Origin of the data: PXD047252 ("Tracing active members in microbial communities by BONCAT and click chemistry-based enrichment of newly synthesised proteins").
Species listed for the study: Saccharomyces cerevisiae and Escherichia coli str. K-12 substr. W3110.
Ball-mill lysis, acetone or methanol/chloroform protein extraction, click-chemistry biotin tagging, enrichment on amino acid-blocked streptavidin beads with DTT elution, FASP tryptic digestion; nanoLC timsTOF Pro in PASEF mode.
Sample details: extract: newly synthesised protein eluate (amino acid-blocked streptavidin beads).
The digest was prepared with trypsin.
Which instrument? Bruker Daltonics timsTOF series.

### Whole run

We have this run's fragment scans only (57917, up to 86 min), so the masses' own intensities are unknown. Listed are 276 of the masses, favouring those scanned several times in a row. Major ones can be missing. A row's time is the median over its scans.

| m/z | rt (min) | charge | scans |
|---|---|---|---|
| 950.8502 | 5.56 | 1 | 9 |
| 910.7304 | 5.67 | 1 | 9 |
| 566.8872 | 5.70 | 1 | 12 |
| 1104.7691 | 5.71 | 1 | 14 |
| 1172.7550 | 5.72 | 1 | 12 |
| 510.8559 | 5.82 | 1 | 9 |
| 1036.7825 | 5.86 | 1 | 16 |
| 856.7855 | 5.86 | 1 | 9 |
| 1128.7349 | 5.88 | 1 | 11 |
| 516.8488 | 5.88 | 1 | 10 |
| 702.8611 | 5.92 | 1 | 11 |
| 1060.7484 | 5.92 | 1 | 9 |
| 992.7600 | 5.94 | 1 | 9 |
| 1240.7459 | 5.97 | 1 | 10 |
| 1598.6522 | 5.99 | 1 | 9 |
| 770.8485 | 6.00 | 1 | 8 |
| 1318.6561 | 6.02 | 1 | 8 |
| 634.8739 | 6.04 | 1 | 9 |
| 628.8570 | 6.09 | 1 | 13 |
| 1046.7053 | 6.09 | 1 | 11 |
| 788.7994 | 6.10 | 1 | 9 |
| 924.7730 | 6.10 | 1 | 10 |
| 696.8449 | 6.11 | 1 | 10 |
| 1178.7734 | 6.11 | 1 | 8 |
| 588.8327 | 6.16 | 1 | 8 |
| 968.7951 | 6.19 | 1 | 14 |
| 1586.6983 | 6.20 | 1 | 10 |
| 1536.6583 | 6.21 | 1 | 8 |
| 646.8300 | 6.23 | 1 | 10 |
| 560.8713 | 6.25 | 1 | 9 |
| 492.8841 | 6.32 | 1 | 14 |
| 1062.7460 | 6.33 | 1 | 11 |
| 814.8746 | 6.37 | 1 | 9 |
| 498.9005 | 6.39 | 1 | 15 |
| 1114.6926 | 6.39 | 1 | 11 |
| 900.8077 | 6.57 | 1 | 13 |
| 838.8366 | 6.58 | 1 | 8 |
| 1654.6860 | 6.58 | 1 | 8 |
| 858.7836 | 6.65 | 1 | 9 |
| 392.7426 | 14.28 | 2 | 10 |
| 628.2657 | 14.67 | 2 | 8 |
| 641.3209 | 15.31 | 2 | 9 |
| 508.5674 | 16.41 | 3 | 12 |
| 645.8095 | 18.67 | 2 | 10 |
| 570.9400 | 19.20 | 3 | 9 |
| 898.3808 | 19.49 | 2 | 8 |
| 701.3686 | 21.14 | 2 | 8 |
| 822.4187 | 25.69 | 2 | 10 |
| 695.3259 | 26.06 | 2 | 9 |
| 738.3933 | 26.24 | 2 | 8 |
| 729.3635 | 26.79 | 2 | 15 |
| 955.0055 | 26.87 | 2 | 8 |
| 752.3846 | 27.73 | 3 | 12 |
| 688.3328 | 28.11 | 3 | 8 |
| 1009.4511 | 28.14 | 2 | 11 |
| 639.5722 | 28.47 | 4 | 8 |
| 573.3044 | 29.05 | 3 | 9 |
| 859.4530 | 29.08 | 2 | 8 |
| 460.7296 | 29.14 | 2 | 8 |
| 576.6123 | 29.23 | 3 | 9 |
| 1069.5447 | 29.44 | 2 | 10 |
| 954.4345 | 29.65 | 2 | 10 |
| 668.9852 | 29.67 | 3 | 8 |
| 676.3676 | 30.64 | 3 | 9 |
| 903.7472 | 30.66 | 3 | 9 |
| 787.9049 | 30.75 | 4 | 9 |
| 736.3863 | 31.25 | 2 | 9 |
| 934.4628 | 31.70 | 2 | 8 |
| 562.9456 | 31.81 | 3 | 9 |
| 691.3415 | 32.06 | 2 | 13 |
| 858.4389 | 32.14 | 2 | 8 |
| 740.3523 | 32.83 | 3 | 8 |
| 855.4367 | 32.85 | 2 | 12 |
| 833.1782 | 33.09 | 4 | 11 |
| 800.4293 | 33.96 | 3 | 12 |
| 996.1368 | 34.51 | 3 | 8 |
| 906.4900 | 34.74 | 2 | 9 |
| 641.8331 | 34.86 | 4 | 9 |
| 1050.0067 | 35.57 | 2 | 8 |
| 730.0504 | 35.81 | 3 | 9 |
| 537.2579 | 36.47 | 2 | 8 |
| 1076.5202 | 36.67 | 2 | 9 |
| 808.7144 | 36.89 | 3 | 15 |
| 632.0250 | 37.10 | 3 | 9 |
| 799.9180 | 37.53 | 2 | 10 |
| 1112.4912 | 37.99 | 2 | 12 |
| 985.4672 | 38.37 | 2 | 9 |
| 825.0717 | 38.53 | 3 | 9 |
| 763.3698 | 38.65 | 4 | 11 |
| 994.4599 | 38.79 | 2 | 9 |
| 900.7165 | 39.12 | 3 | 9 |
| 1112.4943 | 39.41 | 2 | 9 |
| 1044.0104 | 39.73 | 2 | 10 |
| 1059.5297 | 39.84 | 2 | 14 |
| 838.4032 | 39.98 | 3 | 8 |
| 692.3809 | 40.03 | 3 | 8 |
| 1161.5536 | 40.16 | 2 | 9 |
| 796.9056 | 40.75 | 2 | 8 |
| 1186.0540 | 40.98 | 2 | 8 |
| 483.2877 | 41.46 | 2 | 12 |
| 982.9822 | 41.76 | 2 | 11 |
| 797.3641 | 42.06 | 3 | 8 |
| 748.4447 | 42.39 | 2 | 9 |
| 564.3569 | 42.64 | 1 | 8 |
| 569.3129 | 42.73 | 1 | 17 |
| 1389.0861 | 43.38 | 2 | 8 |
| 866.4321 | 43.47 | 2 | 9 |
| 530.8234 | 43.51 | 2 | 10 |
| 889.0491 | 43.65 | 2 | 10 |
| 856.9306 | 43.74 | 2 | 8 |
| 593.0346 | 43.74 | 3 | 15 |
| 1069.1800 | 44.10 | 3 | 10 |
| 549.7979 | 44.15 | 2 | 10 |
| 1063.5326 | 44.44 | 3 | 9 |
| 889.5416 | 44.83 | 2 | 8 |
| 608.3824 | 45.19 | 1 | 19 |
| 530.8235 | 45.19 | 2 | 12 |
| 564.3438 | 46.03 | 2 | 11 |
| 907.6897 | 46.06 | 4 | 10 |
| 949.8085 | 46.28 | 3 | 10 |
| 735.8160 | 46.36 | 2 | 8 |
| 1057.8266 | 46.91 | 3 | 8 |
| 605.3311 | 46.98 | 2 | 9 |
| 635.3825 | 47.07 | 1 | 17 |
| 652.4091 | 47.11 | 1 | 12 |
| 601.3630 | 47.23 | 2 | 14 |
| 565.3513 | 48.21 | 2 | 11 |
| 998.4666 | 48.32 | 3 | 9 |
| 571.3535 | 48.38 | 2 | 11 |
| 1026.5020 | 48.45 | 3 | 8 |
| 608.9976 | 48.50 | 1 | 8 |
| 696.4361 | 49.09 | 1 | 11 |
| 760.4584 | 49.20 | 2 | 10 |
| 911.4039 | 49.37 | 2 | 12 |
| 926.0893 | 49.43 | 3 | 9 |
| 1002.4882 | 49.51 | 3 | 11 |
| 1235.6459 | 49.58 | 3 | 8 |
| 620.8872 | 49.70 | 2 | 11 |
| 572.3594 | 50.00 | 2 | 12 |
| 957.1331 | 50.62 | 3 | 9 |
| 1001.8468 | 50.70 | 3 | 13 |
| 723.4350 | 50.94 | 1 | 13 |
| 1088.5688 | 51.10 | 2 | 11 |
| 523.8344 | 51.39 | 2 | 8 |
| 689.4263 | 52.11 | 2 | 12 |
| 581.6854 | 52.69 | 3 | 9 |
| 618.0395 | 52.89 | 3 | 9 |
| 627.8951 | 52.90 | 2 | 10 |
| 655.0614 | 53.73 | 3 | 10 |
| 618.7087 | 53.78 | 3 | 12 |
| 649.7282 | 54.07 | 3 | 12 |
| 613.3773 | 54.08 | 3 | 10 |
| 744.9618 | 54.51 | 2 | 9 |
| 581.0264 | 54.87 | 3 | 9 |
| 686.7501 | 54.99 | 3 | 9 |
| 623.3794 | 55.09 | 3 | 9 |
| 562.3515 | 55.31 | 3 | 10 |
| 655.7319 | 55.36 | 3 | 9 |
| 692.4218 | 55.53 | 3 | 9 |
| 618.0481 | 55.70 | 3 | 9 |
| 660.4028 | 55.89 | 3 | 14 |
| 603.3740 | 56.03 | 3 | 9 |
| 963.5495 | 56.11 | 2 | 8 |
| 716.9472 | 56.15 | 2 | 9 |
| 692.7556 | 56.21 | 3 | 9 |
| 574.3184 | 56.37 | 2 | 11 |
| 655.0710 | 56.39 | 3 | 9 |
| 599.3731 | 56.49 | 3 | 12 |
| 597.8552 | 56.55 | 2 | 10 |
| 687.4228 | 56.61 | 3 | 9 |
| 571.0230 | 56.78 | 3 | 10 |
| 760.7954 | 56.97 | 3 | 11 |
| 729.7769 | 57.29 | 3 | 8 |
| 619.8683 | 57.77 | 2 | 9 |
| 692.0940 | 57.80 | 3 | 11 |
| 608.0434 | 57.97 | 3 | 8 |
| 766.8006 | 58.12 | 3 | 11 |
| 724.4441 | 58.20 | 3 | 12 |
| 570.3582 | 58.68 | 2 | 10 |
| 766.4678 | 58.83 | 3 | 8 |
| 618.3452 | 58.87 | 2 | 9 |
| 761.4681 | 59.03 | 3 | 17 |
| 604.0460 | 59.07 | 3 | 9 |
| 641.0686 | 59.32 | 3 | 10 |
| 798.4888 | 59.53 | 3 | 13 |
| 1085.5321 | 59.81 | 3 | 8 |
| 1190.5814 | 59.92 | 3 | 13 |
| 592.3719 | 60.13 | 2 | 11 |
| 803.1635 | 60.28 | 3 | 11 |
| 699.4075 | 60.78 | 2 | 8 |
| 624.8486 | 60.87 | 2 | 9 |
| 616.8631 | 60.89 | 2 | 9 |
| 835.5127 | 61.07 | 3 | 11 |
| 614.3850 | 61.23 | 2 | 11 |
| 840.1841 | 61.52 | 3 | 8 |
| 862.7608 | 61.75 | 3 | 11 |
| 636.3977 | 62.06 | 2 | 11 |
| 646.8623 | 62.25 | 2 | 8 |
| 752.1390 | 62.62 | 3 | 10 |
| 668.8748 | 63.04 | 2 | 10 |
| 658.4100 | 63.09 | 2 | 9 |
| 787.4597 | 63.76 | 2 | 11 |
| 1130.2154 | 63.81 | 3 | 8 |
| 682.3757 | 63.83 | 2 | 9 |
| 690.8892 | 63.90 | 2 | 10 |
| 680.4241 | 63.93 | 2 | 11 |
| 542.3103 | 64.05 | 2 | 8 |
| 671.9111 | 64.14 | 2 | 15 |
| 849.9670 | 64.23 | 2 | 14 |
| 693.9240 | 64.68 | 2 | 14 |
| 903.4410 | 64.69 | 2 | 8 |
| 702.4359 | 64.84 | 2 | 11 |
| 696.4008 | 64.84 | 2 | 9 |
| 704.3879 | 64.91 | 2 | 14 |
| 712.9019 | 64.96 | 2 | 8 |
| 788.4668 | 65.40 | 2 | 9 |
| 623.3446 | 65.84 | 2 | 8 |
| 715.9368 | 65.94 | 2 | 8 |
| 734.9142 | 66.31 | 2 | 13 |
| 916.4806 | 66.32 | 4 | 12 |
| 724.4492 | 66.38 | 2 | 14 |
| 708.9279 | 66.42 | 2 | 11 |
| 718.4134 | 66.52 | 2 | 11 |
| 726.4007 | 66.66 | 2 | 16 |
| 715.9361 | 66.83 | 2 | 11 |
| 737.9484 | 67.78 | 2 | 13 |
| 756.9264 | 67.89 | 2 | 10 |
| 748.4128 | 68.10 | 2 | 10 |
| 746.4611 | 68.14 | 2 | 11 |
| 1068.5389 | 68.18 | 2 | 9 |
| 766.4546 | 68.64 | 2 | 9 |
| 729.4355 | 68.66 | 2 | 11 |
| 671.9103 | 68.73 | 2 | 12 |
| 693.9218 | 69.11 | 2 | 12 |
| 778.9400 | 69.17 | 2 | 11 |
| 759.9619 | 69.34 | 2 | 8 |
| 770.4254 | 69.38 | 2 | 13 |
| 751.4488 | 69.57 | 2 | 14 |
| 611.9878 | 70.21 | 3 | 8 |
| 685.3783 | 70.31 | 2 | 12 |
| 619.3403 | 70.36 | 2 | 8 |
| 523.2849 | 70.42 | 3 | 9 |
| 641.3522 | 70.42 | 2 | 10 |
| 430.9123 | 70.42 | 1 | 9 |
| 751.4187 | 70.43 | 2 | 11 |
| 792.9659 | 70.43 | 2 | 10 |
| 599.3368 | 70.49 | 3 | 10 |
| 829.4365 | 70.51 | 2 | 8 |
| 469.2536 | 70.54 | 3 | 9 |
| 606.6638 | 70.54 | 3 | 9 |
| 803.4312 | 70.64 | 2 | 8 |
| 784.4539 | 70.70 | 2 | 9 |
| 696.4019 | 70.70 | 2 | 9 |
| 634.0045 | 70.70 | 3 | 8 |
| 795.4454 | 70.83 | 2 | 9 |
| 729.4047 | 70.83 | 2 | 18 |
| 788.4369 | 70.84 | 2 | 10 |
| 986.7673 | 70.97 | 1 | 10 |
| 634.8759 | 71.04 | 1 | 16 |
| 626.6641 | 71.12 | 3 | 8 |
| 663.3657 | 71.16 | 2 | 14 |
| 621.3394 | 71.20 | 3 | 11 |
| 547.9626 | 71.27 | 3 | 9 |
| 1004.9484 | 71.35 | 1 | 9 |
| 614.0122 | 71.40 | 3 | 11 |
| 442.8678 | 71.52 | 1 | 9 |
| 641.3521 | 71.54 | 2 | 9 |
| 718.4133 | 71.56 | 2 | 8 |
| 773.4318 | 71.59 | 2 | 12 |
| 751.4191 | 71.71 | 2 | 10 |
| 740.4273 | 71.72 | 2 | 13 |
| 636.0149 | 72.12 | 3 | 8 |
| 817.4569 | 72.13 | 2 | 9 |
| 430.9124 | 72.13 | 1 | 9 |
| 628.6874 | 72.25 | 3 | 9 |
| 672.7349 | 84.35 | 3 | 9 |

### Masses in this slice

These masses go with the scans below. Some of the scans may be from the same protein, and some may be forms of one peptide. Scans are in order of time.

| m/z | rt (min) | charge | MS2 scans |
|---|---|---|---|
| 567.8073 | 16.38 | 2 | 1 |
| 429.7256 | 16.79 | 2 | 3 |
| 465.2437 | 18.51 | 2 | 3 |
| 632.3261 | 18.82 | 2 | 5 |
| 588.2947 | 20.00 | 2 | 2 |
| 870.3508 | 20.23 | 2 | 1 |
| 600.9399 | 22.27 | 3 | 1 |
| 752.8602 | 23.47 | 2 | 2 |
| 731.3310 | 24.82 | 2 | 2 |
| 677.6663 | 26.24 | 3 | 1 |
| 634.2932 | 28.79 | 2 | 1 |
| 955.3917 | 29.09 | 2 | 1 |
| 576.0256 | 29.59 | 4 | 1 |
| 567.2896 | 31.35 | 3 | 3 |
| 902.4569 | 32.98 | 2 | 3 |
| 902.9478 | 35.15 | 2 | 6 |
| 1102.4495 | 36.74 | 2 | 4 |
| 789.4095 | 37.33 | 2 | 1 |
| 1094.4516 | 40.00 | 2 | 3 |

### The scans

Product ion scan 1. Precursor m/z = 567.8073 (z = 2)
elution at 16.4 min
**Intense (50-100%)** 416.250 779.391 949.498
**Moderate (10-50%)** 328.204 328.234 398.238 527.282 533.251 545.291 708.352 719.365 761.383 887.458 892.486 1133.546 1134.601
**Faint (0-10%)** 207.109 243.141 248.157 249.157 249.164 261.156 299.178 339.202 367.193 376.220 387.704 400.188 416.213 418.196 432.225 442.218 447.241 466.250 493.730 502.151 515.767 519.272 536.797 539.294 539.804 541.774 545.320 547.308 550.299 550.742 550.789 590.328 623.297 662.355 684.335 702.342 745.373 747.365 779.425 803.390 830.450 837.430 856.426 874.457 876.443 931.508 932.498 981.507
Matched peaks: 243.141 -> b3, 248.157 -> y2, 339.202 -> b4-NH3, 398.238 -> y4-H2O, 416.250 -> y4, 466.250 -> y9-H2O^2, 527.282 -> y5-H2O, 539.294 -> y10^2, 545.291 -> y5, 590.328 -> b6, 702.342 -> b7-NH3, 708.352 -> y6, 719.365 -> b7, 761.383 -> y7-H2O, 779.391 -> y7, 874.457 -> y8-H2O, 887.458 -> b9, 892.486 -> y8, 949.498 -> y9
ID: GKGLAYEPATK, confident, 99%
Protein: Starvation-sensing protein RspA (rspA, P38104)

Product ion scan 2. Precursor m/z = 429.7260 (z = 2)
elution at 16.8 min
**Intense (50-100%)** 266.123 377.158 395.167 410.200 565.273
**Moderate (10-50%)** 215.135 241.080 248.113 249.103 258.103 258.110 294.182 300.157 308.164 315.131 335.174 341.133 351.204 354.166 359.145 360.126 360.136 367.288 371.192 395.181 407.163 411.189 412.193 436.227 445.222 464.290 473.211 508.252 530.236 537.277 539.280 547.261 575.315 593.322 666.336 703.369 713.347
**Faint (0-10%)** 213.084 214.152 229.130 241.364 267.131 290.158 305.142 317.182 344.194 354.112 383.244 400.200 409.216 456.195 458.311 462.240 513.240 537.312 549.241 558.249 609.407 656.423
Matched peaks: 248.113 -> b2-H2O, 249.103 -> b2-NH3, 258.110 -> internal QE, 266.123 -> b2, 294.182 -> y2, 300.157 -> internal ELG, 351.204 -> y3, 371.192 -> internal QEL, 377.158 -> b3-H2O, 395.167 -> b3, 464.290 -> y4, 508.252 -> b4, 537.277 -> a5, 547.261 -> b5-H2O, 565.273 -> b5, 575.315 -> y5-H2O, 593.322 -> y5, 703.369 -> y6-H2O
ID: HQELGFK, probable, 95%
Protein: Starvation-sensing protein RspA (rspA, P38104)

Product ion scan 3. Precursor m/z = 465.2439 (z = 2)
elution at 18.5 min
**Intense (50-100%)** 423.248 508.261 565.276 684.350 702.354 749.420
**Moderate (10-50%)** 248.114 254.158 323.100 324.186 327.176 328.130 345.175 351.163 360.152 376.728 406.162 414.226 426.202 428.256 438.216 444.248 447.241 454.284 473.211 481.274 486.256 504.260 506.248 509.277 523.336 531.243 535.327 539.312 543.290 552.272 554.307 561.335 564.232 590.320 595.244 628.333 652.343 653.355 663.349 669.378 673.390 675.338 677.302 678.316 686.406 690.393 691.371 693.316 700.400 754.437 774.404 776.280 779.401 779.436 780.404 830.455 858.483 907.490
Matched peaks: 248.114 -> b2-H2O, 508.261 -> b4, 535.327 -> y5, 565.276 -> b5, 774.404 -> y7-H2O
ID: HQELGFKA, unlikely, 30%; something unlisted, likely, 70%
Protein: Starvation-sensing protein RspA (rspA, P38104), if the peptide is right

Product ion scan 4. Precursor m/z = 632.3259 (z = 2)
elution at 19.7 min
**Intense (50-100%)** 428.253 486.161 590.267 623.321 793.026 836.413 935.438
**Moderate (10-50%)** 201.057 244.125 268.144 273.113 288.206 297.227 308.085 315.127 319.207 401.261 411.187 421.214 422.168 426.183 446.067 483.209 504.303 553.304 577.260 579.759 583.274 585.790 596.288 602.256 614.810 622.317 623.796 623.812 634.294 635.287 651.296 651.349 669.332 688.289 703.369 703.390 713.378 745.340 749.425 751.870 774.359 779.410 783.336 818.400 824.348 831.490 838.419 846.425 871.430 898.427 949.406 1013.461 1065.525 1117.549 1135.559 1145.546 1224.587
Matched peaks: 428.253 -> b4, 590.267 -> y5, 623.321 -> prec-H2O^2, 623.812 -> prec-NH3^2, 818.400 -> y7-H2O, 836.413 -> y7, 1117.549 -> y10-H2O, 1135.559 -> y10
ID: KAEVFVTC[+57.0215]PGR, unlikely, 25%; something unlisted, likely, 75%
Protein: Starvation-sensing protein RspA (rspA, P38104), if the peptide is right

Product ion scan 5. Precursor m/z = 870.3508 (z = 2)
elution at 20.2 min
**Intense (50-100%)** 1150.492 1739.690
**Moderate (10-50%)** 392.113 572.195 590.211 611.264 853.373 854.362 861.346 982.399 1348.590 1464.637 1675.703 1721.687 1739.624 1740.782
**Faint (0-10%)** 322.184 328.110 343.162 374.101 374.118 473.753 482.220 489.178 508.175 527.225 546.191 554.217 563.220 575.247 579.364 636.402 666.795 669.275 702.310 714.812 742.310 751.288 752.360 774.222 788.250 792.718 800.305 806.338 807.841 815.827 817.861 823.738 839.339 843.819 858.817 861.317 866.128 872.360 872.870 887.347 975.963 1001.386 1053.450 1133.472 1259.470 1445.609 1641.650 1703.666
Matched peaks: 322.184 -> y2, 374.101 -> b3-H2O, 392.113 -> b3, 482.220 -> y3, 527.225 -> y8^2, 572.195 -> b5-H2O, 590.211 -> b5, 611.264 -> y4, 853.373 -> y6, 861.346 -> prec-H2O^2, 887.347 -> b8, 982.399 -> y7, 1001.386 -> b9, 1053.450 -> y8, 1133.472 -> y9-NH3, 1150.492 -> y9, 1348.590 -> y11, 1445.609 -> y12-H2O, 1739.690 -> prec
ID: M[+15.9949]EDPTPAENQEC[+57.0215]FR, confident, 99%
Protein: Starvation-sensing protein RspA (rspA, P38104)

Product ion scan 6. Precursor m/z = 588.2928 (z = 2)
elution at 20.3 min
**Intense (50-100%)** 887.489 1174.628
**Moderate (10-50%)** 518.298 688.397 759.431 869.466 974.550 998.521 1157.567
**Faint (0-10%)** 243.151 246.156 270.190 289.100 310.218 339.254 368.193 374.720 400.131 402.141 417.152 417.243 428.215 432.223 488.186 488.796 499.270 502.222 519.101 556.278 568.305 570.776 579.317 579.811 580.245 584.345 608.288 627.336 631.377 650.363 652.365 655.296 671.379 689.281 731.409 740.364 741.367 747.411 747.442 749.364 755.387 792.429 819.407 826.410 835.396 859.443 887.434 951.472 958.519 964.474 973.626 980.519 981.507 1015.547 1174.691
Matched peaks: 289.100 -> b2, 400.131 -> b3-NH3, 417.152 -> b3, 417.243 -> y3, 488.186 -> b4, 499.270 -> y9-H2O^2, 518.298 -> y4, 631.377 -> y5, 671.379 -> y6-NH3, 688.397 -> y6, 759.431 -> y7, 869.466 -> y8-H2O, 887.489 -> y8, 998.521 -> y9-NH3, 1015.547 -> y9
ID: C[+57.0215]QQAGLTIER, confident, 99%
Protein: PEP-dependent dihydroxyacetone kinase, dihydroxyacetone-binding subunit DhaK (dhaK, P76015)

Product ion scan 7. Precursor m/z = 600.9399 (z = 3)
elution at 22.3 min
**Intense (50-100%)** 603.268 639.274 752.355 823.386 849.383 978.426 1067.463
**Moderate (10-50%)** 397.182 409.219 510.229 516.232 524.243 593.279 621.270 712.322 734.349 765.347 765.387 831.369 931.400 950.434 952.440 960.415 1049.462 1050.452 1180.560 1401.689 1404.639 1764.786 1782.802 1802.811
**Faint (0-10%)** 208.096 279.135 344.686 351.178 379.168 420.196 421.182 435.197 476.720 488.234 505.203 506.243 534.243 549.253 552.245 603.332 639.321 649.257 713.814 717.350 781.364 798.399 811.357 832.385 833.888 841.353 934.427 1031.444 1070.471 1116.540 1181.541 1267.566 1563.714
Matched peaks: 379.168 -> b4-H2O, 397.182 -> b4, 409.219 -> y3, 476.720 -> y8^2, 506.243 -> y4-H2O, 516.232 -> b5-H2O, 524.243 -> y4, 534.243 -> b5, 593.279 -> a6, 603.268 -> b6-H2O, 621.270 -> b6, 639.274 -> y5, 734.349 -> b7, 752.355 -> y6, 823.386 -> y7, 831.369 -> b8-H2O, 832.385 -> y15^2, 849.383 -> b8, 934.427 -> y8-H2O, 950.434 -> a9, 952.440 -> y8, 960.415 -> b9-H2O, 978.426 -> b9, 1031.444 -> b10-H2O, 1049.462 -> b10, 1050.452 -> y9-NH3, 1067.463 -> y9, 1180.560 -> y10, 1267.566 -> y11, 1404.639 -> y12
ID: HTTGHSIDEALDDYAR, confident, 99%
Protein: Starvation-sensing protein RspA (rspA, P38104)

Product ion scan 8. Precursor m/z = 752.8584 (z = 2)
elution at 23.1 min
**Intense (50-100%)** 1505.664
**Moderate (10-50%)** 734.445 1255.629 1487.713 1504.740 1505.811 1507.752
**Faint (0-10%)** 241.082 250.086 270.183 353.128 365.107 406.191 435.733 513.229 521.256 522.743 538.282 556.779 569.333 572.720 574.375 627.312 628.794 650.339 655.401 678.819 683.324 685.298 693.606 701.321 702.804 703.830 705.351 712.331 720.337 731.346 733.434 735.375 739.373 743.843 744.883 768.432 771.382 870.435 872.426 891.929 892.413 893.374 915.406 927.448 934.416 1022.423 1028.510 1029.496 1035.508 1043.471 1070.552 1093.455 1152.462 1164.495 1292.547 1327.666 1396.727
Matched peaks: 250.086 -> y2, 270.183 -> b3, 365.107 -> y3, 743.843 -> prec-H2O^2, 768.432 -> b8, 893.374 -> y8, 1022.423 -> y9, 1093.455 -> y10, 1164.495 -> y11, 1255.629 -> b13, 1292.547 -> y13
ID: LVGAAAERGDSLDAC[+57.0215], probable, 90%
Protein: PEP-dependent dihydroxyacetone kinase, dihydroxyacetone-binding subunit DhaK (dhaK, P76015)

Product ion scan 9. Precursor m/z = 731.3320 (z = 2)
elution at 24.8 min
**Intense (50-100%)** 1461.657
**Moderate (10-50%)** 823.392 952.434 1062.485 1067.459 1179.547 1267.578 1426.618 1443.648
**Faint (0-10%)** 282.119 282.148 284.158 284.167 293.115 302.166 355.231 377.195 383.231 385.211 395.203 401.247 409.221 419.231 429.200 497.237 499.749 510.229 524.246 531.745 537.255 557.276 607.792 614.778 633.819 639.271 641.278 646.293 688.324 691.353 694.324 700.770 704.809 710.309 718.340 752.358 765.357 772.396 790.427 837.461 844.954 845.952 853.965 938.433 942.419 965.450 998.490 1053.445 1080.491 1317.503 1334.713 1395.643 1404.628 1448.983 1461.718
Against scan 7, the neutral mass is about 339.15 Da lighter. The peaks in common include that scan's y3, y4, y6, y8, y9, y11 and y12. Shifted by that mass: that scan's b6 to 282.119 (b3 here), b7 to 395.203 (b4 here), b8 to 510.229 (b5 here), b9 to 639.271 (b6 here), b10 to 710.309 (b7 here).
Matched peaks: 282.119 -> b3, 377.195 -> b4-H2O, 395.203 -> b4, 409.221 -> y3, 429.200 -> internal IDEA, 510.229 -> b5, 524.246 -> y4, 639.271 -> b6, 710.309 -> b7, 752.358 -> y6, 823.392 -> b8, 952.434 -> y8, 1053.445 -> b10, 1067.459 -> y9, 1267.578 -> y11, 1404.628 -> y12, 1461.657 -> prec
ID: GHSIDEALDDYAR, confident, 99%
Protein: Starvation-sensing protein RspA (rspA, P38104)

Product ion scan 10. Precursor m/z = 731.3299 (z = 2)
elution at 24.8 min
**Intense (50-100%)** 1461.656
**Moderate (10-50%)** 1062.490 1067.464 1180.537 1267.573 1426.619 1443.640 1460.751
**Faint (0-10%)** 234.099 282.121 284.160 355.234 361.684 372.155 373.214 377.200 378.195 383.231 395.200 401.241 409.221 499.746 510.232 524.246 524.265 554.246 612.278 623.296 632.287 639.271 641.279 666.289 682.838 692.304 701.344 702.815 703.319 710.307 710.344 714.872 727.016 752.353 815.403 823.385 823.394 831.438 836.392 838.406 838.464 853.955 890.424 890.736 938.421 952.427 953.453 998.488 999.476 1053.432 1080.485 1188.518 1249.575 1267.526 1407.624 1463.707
The same precursor as scan 9 and at about the same time. Recurring here: scan 9's b8, b10, y3, y4, y6, y8, y9 and y11.
Matched peaks: 282.121 -> b3, 377.200 -> b4-H2O, 395.200 -> b4, 409.221 -> y3, 510.232 -> b5, 524.246 -> y4, 639.271 -> b6, 692.304 -> b7-H2O, 702.815 -> y12^2, 710.307 -> b7, 752.353 -> y6, 823.394 -> b8, 938.421 -> b9, 952.427 -> y8, 1053.432 -> b10, 1067.464 -> y9, 1180.537 -> y10, 1249.575 -> y11-H2O, 1267.573 -> y11, 1461.656 -> prec
ID: GHSIDEALDDYAR, confident, 99%
Protein: Starvation-sensing protein RspA (rspA, P38104)

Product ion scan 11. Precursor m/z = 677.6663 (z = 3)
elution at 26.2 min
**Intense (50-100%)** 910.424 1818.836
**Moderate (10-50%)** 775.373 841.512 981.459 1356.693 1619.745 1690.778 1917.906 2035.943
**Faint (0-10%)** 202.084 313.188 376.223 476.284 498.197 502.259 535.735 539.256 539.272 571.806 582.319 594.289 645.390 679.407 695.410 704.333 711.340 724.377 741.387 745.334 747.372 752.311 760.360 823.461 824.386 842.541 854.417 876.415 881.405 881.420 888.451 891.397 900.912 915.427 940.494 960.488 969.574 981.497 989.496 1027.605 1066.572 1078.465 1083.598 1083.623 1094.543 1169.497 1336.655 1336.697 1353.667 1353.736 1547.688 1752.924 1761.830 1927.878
Relative to scan 8, this peptide measures about 526.27 Da heavier. Moved by the same mass: that scan's y3 to 891.397 (y8 here), y10 to 1619.745 (y15 here), y11 to 1690.778 (y16 here), y13 to 1818.836 (y18 here).
Matched peaks: 881.420 -> y17^2, 891.397 -> y8, 900.912 -> y18-H2O^2, 940.494 -> b10, 1619.745 -> y15, 1690.778 -> y16, 1761.830 -> y17, 1818.836 -> y18, 1917.906 -> y19
ID: LVGAAAERGDSLDAC[+57.0215]AELGR, probable, 90%
Protein: PEP-dependent dihydroxyacetone kinase, dihydroxyacetone-binding subunit DhaK (dhaK, P76015)

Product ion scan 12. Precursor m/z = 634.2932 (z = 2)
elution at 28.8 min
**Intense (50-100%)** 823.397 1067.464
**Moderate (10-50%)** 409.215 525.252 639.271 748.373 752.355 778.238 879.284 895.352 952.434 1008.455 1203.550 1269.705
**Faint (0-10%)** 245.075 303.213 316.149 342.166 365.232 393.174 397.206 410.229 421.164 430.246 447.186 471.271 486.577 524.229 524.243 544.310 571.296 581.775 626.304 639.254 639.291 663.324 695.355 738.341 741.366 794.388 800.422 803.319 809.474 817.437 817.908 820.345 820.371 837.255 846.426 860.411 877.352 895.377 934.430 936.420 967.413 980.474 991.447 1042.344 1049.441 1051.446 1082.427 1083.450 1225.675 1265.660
Against scan 10, the neutral mass is about 194.07 Da lighter. The peaks in common include scan 10's y3, y4, y6, y8 and y9. Shifted by that mass: scan 10's b5 to 316.149 (b3 here).
Matched peaks: 316.149 -> b3, 409.215 -> y3, 524.243 -> y4, 581.775 -> y10-H2O^2, 639.271 -> y5, 752.355 -> y6, 823.397 -> y7, 934.430 -> y8-H2O, 952.434 -> y8, 1049.441 -> y9-H2O, 1067.464 -> y9
ID: SIDEALDDYAR, confident, 99%
Protein: Starvation-sensing protein RspA (rspA, P38104)

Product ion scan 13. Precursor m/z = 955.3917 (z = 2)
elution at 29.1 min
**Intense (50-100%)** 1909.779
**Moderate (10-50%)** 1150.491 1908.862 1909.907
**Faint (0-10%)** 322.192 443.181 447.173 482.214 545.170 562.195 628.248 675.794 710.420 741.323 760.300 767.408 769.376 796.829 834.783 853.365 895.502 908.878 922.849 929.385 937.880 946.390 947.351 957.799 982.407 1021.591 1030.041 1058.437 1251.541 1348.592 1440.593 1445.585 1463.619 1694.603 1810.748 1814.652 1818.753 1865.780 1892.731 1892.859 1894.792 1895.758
Compared with scan 5, this peptide measures about 170.08 Da heavier. The peaks in common include that scan's y2, y3, y6, y7, y9 and y11. Shifted by that mass: scan 5's b3 to 562.195 (b4 here), b5 to 760.300 (b6 here).
Matched peaks: 322.192 -> y2, 447.173 -> b3, 482.214 -> y3, 562.195 -> b4, 760.300 -> b6, 796.829 -> y13^2, 853.365 -> y6, 946.390 -> prec-H2O^2, 982.407 -> y7, 1150.491 -> y9, 1251.541 -> y10, 1348.592 -> y11, 1445.585 -> y12-H2O, 1463.619 -> y12, 1909.779 -> prec
ID: WMEDPTPAENQEC[+57.0215]FR, confident, 99%
Protein: Starvation-sensing protein RspA (rspA, P38104)

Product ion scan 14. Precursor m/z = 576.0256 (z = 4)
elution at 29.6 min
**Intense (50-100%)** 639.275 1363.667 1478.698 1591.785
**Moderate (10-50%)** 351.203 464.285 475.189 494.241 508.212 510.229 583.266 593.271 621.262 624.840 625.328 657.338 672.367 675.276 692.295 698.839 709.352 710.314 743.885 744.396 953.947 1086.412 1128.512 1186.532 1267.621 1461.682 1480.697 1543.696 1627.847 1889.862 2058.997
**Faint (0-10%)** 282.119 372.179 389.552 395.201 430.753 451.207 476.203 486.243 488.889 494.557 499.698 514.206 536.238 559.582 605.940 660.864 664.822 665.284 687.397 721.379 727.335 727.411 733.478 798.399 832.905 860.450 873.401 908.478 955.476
Compared with scan 9, the neutral mass is about 839.42 Da heavier. Recurring here: scan 9's b3, b4, b5, b6 and b7. Moved by the same mass: that scan's y4 to 1363.667 (y11 here), y6 to 1591.785 (y13 here).
Matched peaks: 282.119 -> b3, 351.203 -> y3, 395.201 -> b4, 464.285 -> y4, 510.229 -> b5, 621.262 -> b6-H2O, 639.275 -> b6, 692.295 -> b7-H2O, 710.314 -> b7, 721.379 -> y6, 953.947 -> y16^2, 1363.667 -> y11, 1461.682 -> y12-NH3, 1478.698 -> y12, 1591.785 -> y13, 1889.862 -> y16-NH3
ID: GHSIDEALDDYARHQELGFK, confident, 98%
Protein: Starvation-sensing protein RspA (rspA, P38104)

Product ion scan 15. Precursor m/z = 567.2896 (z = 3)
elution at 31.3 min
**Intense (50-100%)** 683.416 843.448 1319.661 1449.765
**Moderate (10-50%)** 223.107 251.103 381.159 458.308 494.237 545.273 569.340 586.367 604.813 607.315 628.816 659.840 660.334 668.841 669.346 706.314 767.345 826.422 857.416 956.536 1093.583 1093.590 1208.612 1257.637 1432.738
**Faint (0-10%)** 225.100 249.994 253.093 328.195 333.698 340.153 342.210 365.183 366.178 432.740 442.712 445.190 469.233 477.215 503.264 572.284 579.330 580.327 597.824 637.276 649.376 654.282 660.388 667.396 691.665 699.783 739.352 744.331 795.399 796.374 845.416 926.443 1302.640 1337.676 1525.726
Matched peaks: 223.107 -> a2, 251.103 -> b2, 253.093 -> internal DH, 328.195 -> y3-NH3, 333.698 -> y6-NH3^2, 342.210 -> y6^2, 366.178 -> internal DHL, 458.308 -> y4, 494.237 -> internal LQDH, 569.340 -> y5-NH3, 586.367 -> y5, 604.813 -> y10^2, 659.840 -> y11-H2O^2, 660.334 -> y11-NH3^2, 668.841 -> y11^2, 669.346 -> y11^2 isotope, 683.416 -> y6, 744.331 -> b6, 826.422 -> y7-NH3, 843.448 -> y7, 857.416 -> b7, 956.536 -> y8, 1093.590 -> y9, 1208.612 -> y10, 1319.661 -> y11-NH3, 1432.738 -> y12-NH3, 1449.765 -> y12, 1525.726 -> b13
ID: SYLQDHLC[+57.0215]PQLIGR, confident, 99%
Protein: Starvation-sensing protein RspA (rspA, P38104)

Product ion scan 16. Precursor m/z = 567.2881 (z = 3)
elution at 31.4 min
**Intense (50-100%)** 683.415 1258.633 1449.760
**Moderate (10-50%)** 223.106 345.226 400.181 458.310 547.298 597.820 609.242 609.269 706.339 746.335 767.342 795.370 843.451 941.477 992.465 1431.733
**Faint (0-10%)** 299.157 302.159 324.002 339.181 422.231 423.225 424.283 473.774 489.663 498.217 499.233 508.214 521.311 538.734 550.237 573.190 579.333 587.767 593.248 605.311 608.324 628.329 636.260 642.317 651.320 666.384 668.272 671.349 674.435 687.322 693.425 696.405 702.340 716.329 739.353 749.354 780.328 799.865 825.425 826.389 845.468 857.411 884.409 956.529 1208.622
Same precursor as scan 15 and at about the same time. Recurring here: that scan's b7, y4, y6, y7, y8, y10 and y12.
Matched peaks: 223.106 -> a2, 345.226 -> y3, 422.231 -> y7^2, 458.310 -> y4, 499.233 -> internal LC[+57.0215]PQ, 547.298 -> y9^2, 666.384 -> y6-NH3, 683.415 -> y6, 843.451 -> y7, 857.411 -> b7, 956.529 -> y8, 1208.622 -> y10, 1431.733 -> y12-H2O, 1449.760 -> y12
ID: SYLQDHLC[+57.0215]PQLIGR, confident, 99%
Protein: Starvation-sensing protein RspA (rspA, P38104)

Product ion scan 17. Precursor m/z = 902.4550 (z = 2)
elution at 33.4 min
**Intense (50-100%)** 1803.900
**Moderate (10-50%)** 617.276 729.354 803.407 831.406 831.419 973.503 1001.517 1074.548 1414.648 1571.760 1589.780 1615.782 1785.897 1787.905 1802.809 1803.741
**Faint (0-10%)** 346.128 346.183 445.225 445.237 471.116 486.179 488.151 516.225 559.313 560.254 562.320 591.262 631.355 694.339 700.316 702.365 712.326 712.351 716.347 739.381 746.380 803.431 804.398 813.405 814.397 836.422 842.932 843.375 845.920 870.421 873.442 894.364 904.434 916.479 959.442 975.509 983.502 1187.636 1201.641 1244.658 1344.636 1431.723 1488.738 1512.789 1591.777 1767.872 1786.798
Matched peaks: 346.183 -> y3, 445.225 -> b4, 560.254 -> b5, 617.276 -> b6, 631.355 -> y6, 712.351 -> b7-H2O, 729.354 -> y7-NH3, 746.380 -> y7, 803.407 -> y8, 813.405 -> b8-H2O, 831.406 -> b8, 845.920 -> y17^2, 870.421 -> b9-H2O, 916.479 -> y9, 973.503 -> y10, 983.502 -> b10-H2O, 1001.517 -> b10, 1074.548 -> y11, 1187.636 -> y12, 1244.658 -> y13, 1488.738 -> y15, 1571.760 -> y16-H2O, 1589.780 -> y16, 1803.900 -> prec
ID: ITTEDGITGLGDATLNGR, confident, 99%
Protein: Starvation-sensing protein RspA (rspA, P38104)

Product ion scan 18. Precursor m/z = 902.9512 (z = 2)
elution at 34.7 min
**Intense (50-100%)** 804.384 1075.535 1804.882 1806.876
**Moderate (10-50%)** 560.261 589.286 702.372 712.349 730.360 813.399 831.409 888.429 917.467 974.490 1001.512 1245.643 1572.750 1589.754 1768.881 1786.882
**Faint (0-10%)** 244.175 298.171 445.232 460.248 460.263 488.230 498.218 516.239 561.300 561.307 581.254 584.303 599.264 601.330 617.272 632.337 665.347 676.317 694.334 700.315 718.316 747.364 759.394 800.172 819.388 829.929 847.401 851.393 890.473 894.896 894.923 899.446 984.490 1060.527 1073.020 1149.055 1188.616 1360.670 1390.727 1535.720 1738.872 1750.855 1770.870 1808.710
Relative to scan 17, the neutral mass is about 0.99 Da heavier. The peaks in common include scan 17's b4, b5, b6, b8 and b10. Shifted by that mass: scan 17's y6 to 632.337, y7 to 747.364, y8 to 804.384, y9 to 917.467, y10 to 974.490.
Matched peaks: 445.232 -> b4, 460.248 -> y4, 560.261 -> b5, 561.300 -> y5, 589.286 -> a6, 599.264 -> b6-H2O, 617.272 -> b6, 632.337 -> y6, 712.349 -> b7-H2O, 730.360 -> b7, 747.364 -> y7, 804.384 -> y8, 813.399 -> b8-H2O, 831.409 -> b8, 888.429 -> b9, 917.467 -> y9, 974.490 -> y10, 1001.512 -> b10, 1075.535 -> y11, 1188.616 -> y12, 1245.643 -> y13, 1360.670 -> y14, 1572.750 -> y16-H2O, 1804.882 -> prec
ID: ITTEDGITGLGDATLN[+0.9840]GR, probable, 90%
Protein: Starvation-sensing protein RspA (rspA, P38104)

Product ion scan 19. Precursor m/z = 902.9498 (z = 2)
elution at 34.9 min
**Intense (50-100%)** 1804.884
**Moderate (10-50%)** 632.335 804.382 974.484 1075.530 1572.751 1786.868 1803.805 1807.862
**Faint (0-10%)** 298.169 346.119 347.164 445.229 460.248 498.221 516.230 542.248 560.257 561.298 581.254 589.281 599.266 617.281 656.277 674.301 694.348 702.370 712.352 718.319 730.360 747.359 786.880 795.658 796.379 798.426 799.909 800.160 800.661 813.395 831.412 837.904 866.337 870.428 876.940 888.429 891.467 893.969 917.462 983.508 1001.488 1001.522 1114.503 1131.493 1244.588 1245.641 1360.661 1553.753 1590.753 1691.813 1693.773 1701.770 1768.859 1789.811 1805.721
Same precursor as scan 18 and at about the same time. Shared peaks include that scan's y6, y7, y8, y9, y10, y11, y13 and y14.
Matched peaks: 347.164 -> y3, 445.229 -> b4, 460.248 -> y4, 542.248 -> b5-H2O, 560.257 -> b5, 561.298 -> y5, 589.281 -> a6, 599.266 -> b6-H2O, 617.281 -> b6, 632.335 -> y6, 702.370 -> a7, 712.352 -> b7-H2O, 730.360 -> b7, 747.359 -> y7, 786.880 -> y16-H2O^2, 804.382 -> y8, 813.395 -> b8-H2O, 831.412 -> b8, 837.904 -> y17-NH3^2, 870.428 -> b9-H2O, 888.429 -> b9, 917.462 -> y9, 974.484 -> y10, 983.508 -> b10-H2O, 1001.522 -> b10, 1075.530 -> y11, 1244.588 -> b13, 1245.641 -> y13, 1360.661 -> y14, 1572.751 -> y16-H2O, 1590.753 -> y16, 1691.813 -> y17, 1804.884 -> prec
ID: ITTEDGITGLGDATLN[+0.9840]GR, probable, 90%
Protein: Starvation-sensing protein RspA (rspA, P38104)

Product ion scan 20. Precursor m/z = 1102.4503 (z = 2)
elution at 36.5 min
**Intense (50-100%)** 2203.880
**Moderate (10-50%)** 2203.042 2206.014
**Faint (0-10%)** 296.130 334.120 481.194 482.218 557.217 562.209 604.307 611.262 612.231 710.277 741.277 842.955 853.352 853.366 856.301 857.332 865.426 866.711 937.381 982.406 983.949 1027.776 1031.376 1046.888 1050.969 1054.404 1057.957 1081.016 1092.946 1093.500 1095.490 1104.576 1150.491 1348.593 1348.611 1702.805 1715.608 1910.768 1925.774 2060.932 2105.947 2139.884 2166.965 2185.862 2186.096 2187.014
Compared with scan 5, this peptide measures about 464.20 Da heavier. The peaks in common include that scan's y3, y4, y6, y7, y9 and y11. Shifted by that mass: that scan's b3 to 856.301 (b6 here), b5 to 1054.404 (b8 here).
Matched peaks: 482.218 -> y3, 611.262 -> y4, 612.231 -> b4, 741.277 -> b5, 853.366 -> y6, 856.301 -> b6, 982.406 -> y7, 1054.404 -> b8, 1150.491 -> y9, 1348.593 -> y11, 1925.774 -> y15, 2203.880 -> prec
ID: MFWM[+15.9949]EDPTPAENQEC[+57.0215]FR, possible, 60%; M[+15.9949]FWMEDPTPAENQEC[+57.0215]FR, unlikely, 35%
The peaks do not settle the modification site.
Protein: Starvation-sensing protein RspA (rspA, P38104)

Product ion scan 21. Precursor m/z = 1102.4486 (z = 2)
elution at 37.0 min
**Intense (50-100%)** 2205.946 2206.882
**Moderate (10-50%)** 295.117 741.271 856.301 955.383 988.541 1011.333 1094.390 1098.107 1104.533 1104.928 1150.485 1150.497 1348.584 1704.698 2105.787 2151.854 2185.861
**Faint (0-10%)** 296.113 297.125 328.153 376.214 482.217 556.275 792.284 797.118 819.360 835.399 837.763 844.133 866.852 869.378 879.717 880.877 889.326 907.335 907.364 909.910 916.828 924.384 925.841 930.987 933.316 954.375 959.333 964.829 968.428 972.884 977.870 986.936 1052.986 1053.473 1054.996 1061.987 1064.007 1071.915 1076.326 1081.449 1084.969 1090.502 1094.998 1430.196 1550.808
Compared with scan 5, this peptide measures about 464.20 Da heavier. Shared peaks include that scan's y3, y9 and y11. Moved by the same mass: that scan's b3 to 856.301 (b6 here).
Matched peaks: 295.117 -> b2, 482.217 -> y3, 741.271 -> b5, 856.301 -> b6, 955.383 -> y15^2, 1150.497 -> y9, 1348.584 -> y11, 1704.698 -> b14-H2O
ID: M[+15.9949]FWMEDPTPAENQEC[+57.0215]FR, likely, 75%; MFWM[+15.9949]EDPTPAENQEC[+57.0215]FR, unlikely, 15%
The peaks do not settle the modification site.
Protein: Starvation-sensing protein RspA (rspA, P38104)

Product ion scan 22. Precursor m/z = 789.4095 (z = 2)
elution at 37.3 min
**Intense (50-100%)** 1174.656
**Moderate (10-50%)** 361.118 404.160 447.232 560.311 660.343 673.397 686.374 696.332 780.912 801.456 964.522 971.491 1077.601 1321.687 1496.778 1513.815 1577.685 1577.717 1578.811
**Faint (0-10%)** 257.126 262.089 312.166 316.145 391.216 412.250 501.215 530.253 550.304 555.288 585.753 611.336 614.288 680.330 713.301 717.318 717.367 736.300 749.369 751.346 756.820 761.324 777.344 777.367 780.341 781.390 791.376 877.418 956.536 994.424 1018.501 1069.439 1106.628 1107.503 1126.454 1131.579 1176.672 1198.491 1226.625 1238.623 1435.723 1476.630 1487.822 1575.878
Matched peaks: 257.126 -> b3, 404.160 -> b4, 447.232 -> y5, 501.215 -> b5, 560.311 -> y6, 614.288 -> b6, 673.397 -> y7, 749.369 -> a7, 777.367 -> b7, 801.456 -> y8, 964.522 -> y9, 1018.501 -> b9, 1077.601 -> y10, 1131.579 -> b10, 1174.656 -> y11, 1321.687 -> y12, 1435.723 -> y13
ID: AANM[+15.9949]PLYQLLGGASR, confident, 99%
Protein: Starvation-sensing protein RspA (rspA, P38104)

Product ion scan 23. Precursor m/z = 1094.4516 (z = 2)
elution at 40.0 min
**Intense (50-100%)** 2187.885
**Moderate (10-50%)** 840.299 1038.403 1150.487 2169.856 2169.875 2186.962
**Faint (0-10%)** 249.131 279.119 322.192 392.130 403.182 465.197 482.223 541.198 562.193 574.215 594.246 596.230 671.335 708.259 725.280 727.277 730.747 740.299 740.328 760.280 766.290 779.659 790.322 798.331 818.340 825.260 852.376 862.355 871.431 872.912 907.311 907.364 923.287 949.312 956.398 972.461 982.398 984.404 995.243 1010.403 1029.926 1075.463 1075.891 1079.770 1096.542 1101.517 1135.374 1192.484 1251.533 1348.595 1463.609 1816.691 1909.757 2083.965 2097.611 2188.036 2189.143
Against scan 13, this peptide measures about 278.12 Da heavier. The peaks in common include scan 13's y2, y3, y7, y9, y10, y11 and y12. Shifted by that mass: scan 13's b3 to 725.280 (b5 here), b4 to 840.299 (b6 here), b6 to 1038.403 (b8 here).
Matched peaks: 279.119 -> b2, 322.192 -> y2, 465.197 -> b3, 482.223 -> y3, 562.193 -> internal WMED, 596.230 -> b4, 725.280 -> b5, 840.299 -> b6, 862.355 -> y14^2, 982.398 -> y7, 1010.403 -> a8, 1038.403 -> b8, 1150.487 -> y9, 1251.533 -> y10, 1348.595 -> y11, 1463.609 -> y12, 1909.757 -> y15, 2187.885 -> prec
ID: MFWMEDPTPAENQEC[+57.0215]FR, confident, 99%
Protein: Starvation-sensing protein RspA (rspA, P38104)

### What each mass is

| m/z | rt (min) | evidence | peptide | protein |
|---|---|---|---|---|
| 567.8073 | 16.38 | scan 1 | GKGLAYEPATK | rspA |
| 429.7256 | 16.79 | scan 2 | HQELGFK | rspA |
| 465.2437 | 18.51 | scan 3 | HQELGFKA (only a guess) | rspA, if the peptide is right |
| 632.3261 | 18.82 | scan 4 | KAEVFVTC[+57.0215]PGR (only a guess) | rspA, if the peptide is right |
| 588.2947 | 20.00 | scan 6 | C[+57.0215]QQAGLTIER | dhaK |
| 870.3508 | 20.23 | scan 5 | M[+15.9949]EDPTPAENQEC[+57.0215]FR | rspA |
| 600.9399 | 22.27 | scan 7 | HTTGHSIDEALDDYAR | rspA |
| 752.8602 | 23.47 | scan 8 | LVGAAAERGDSLDAC[+57.0215] | dhaK |
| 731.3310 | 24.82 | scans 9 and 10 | GHSIDEALDDYAR | rspA |
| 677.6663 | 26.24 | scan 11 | LVGAAAERGDSLDAC[+57.0215]AELGR | dhaK |
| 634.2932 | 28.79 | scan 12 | SIDEALDDYAR | rspA |
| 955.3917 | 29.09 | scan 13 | WMEDPTPAENQEC[+57.0215]FR | rspA |
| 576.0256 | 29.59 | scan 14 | GHSIDEALDDYARHQELGFK | rspA |
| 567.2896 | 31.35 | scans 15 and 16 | SYLQDHLC[+57.0215]PQLIGR | rspA |
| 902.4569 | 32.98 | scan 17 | ITTEDGITGLGDATLNGR | rspA |
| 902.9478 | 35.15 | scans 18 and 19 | ITTEDGITGLGDATLN[+0.9840]GR | rspA |
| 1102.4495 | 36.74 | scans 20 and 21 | M[+15.9949]FWMEDPTPAENQEC[+57.0215]FR (site uncertain) | rspA |
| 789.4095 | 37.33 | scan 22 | AANM[+15.9949]PLYQLLGGASR | rspA |
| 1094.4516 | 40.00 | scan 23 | MFWMEDPTPAENQEC[+57.0215]FR | rspA |

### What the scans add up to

- Scans 1, 2, 5, 7, 9, 10, 12, 13, 14, 15, 16, 17, 18, 19, 20, 21, 22 and 23: 12 peptides of Starvation-sensing protein RspA (rspA, P38104). These scans cover residues 22-39, 45-58, 100-114, 122-144, 164-174 and 234-250 of its 404 residues. Scans 3 and 4 may belong here too.
- Scans 6, 8 and 11: 3 peptides of PEP-dependent dihydroxyacetone kinase, dihydroxyacetone-binding subunit DhaK (dhaK, P76015). These scans cover residues 159-178 and 304-313 of its 356 residues.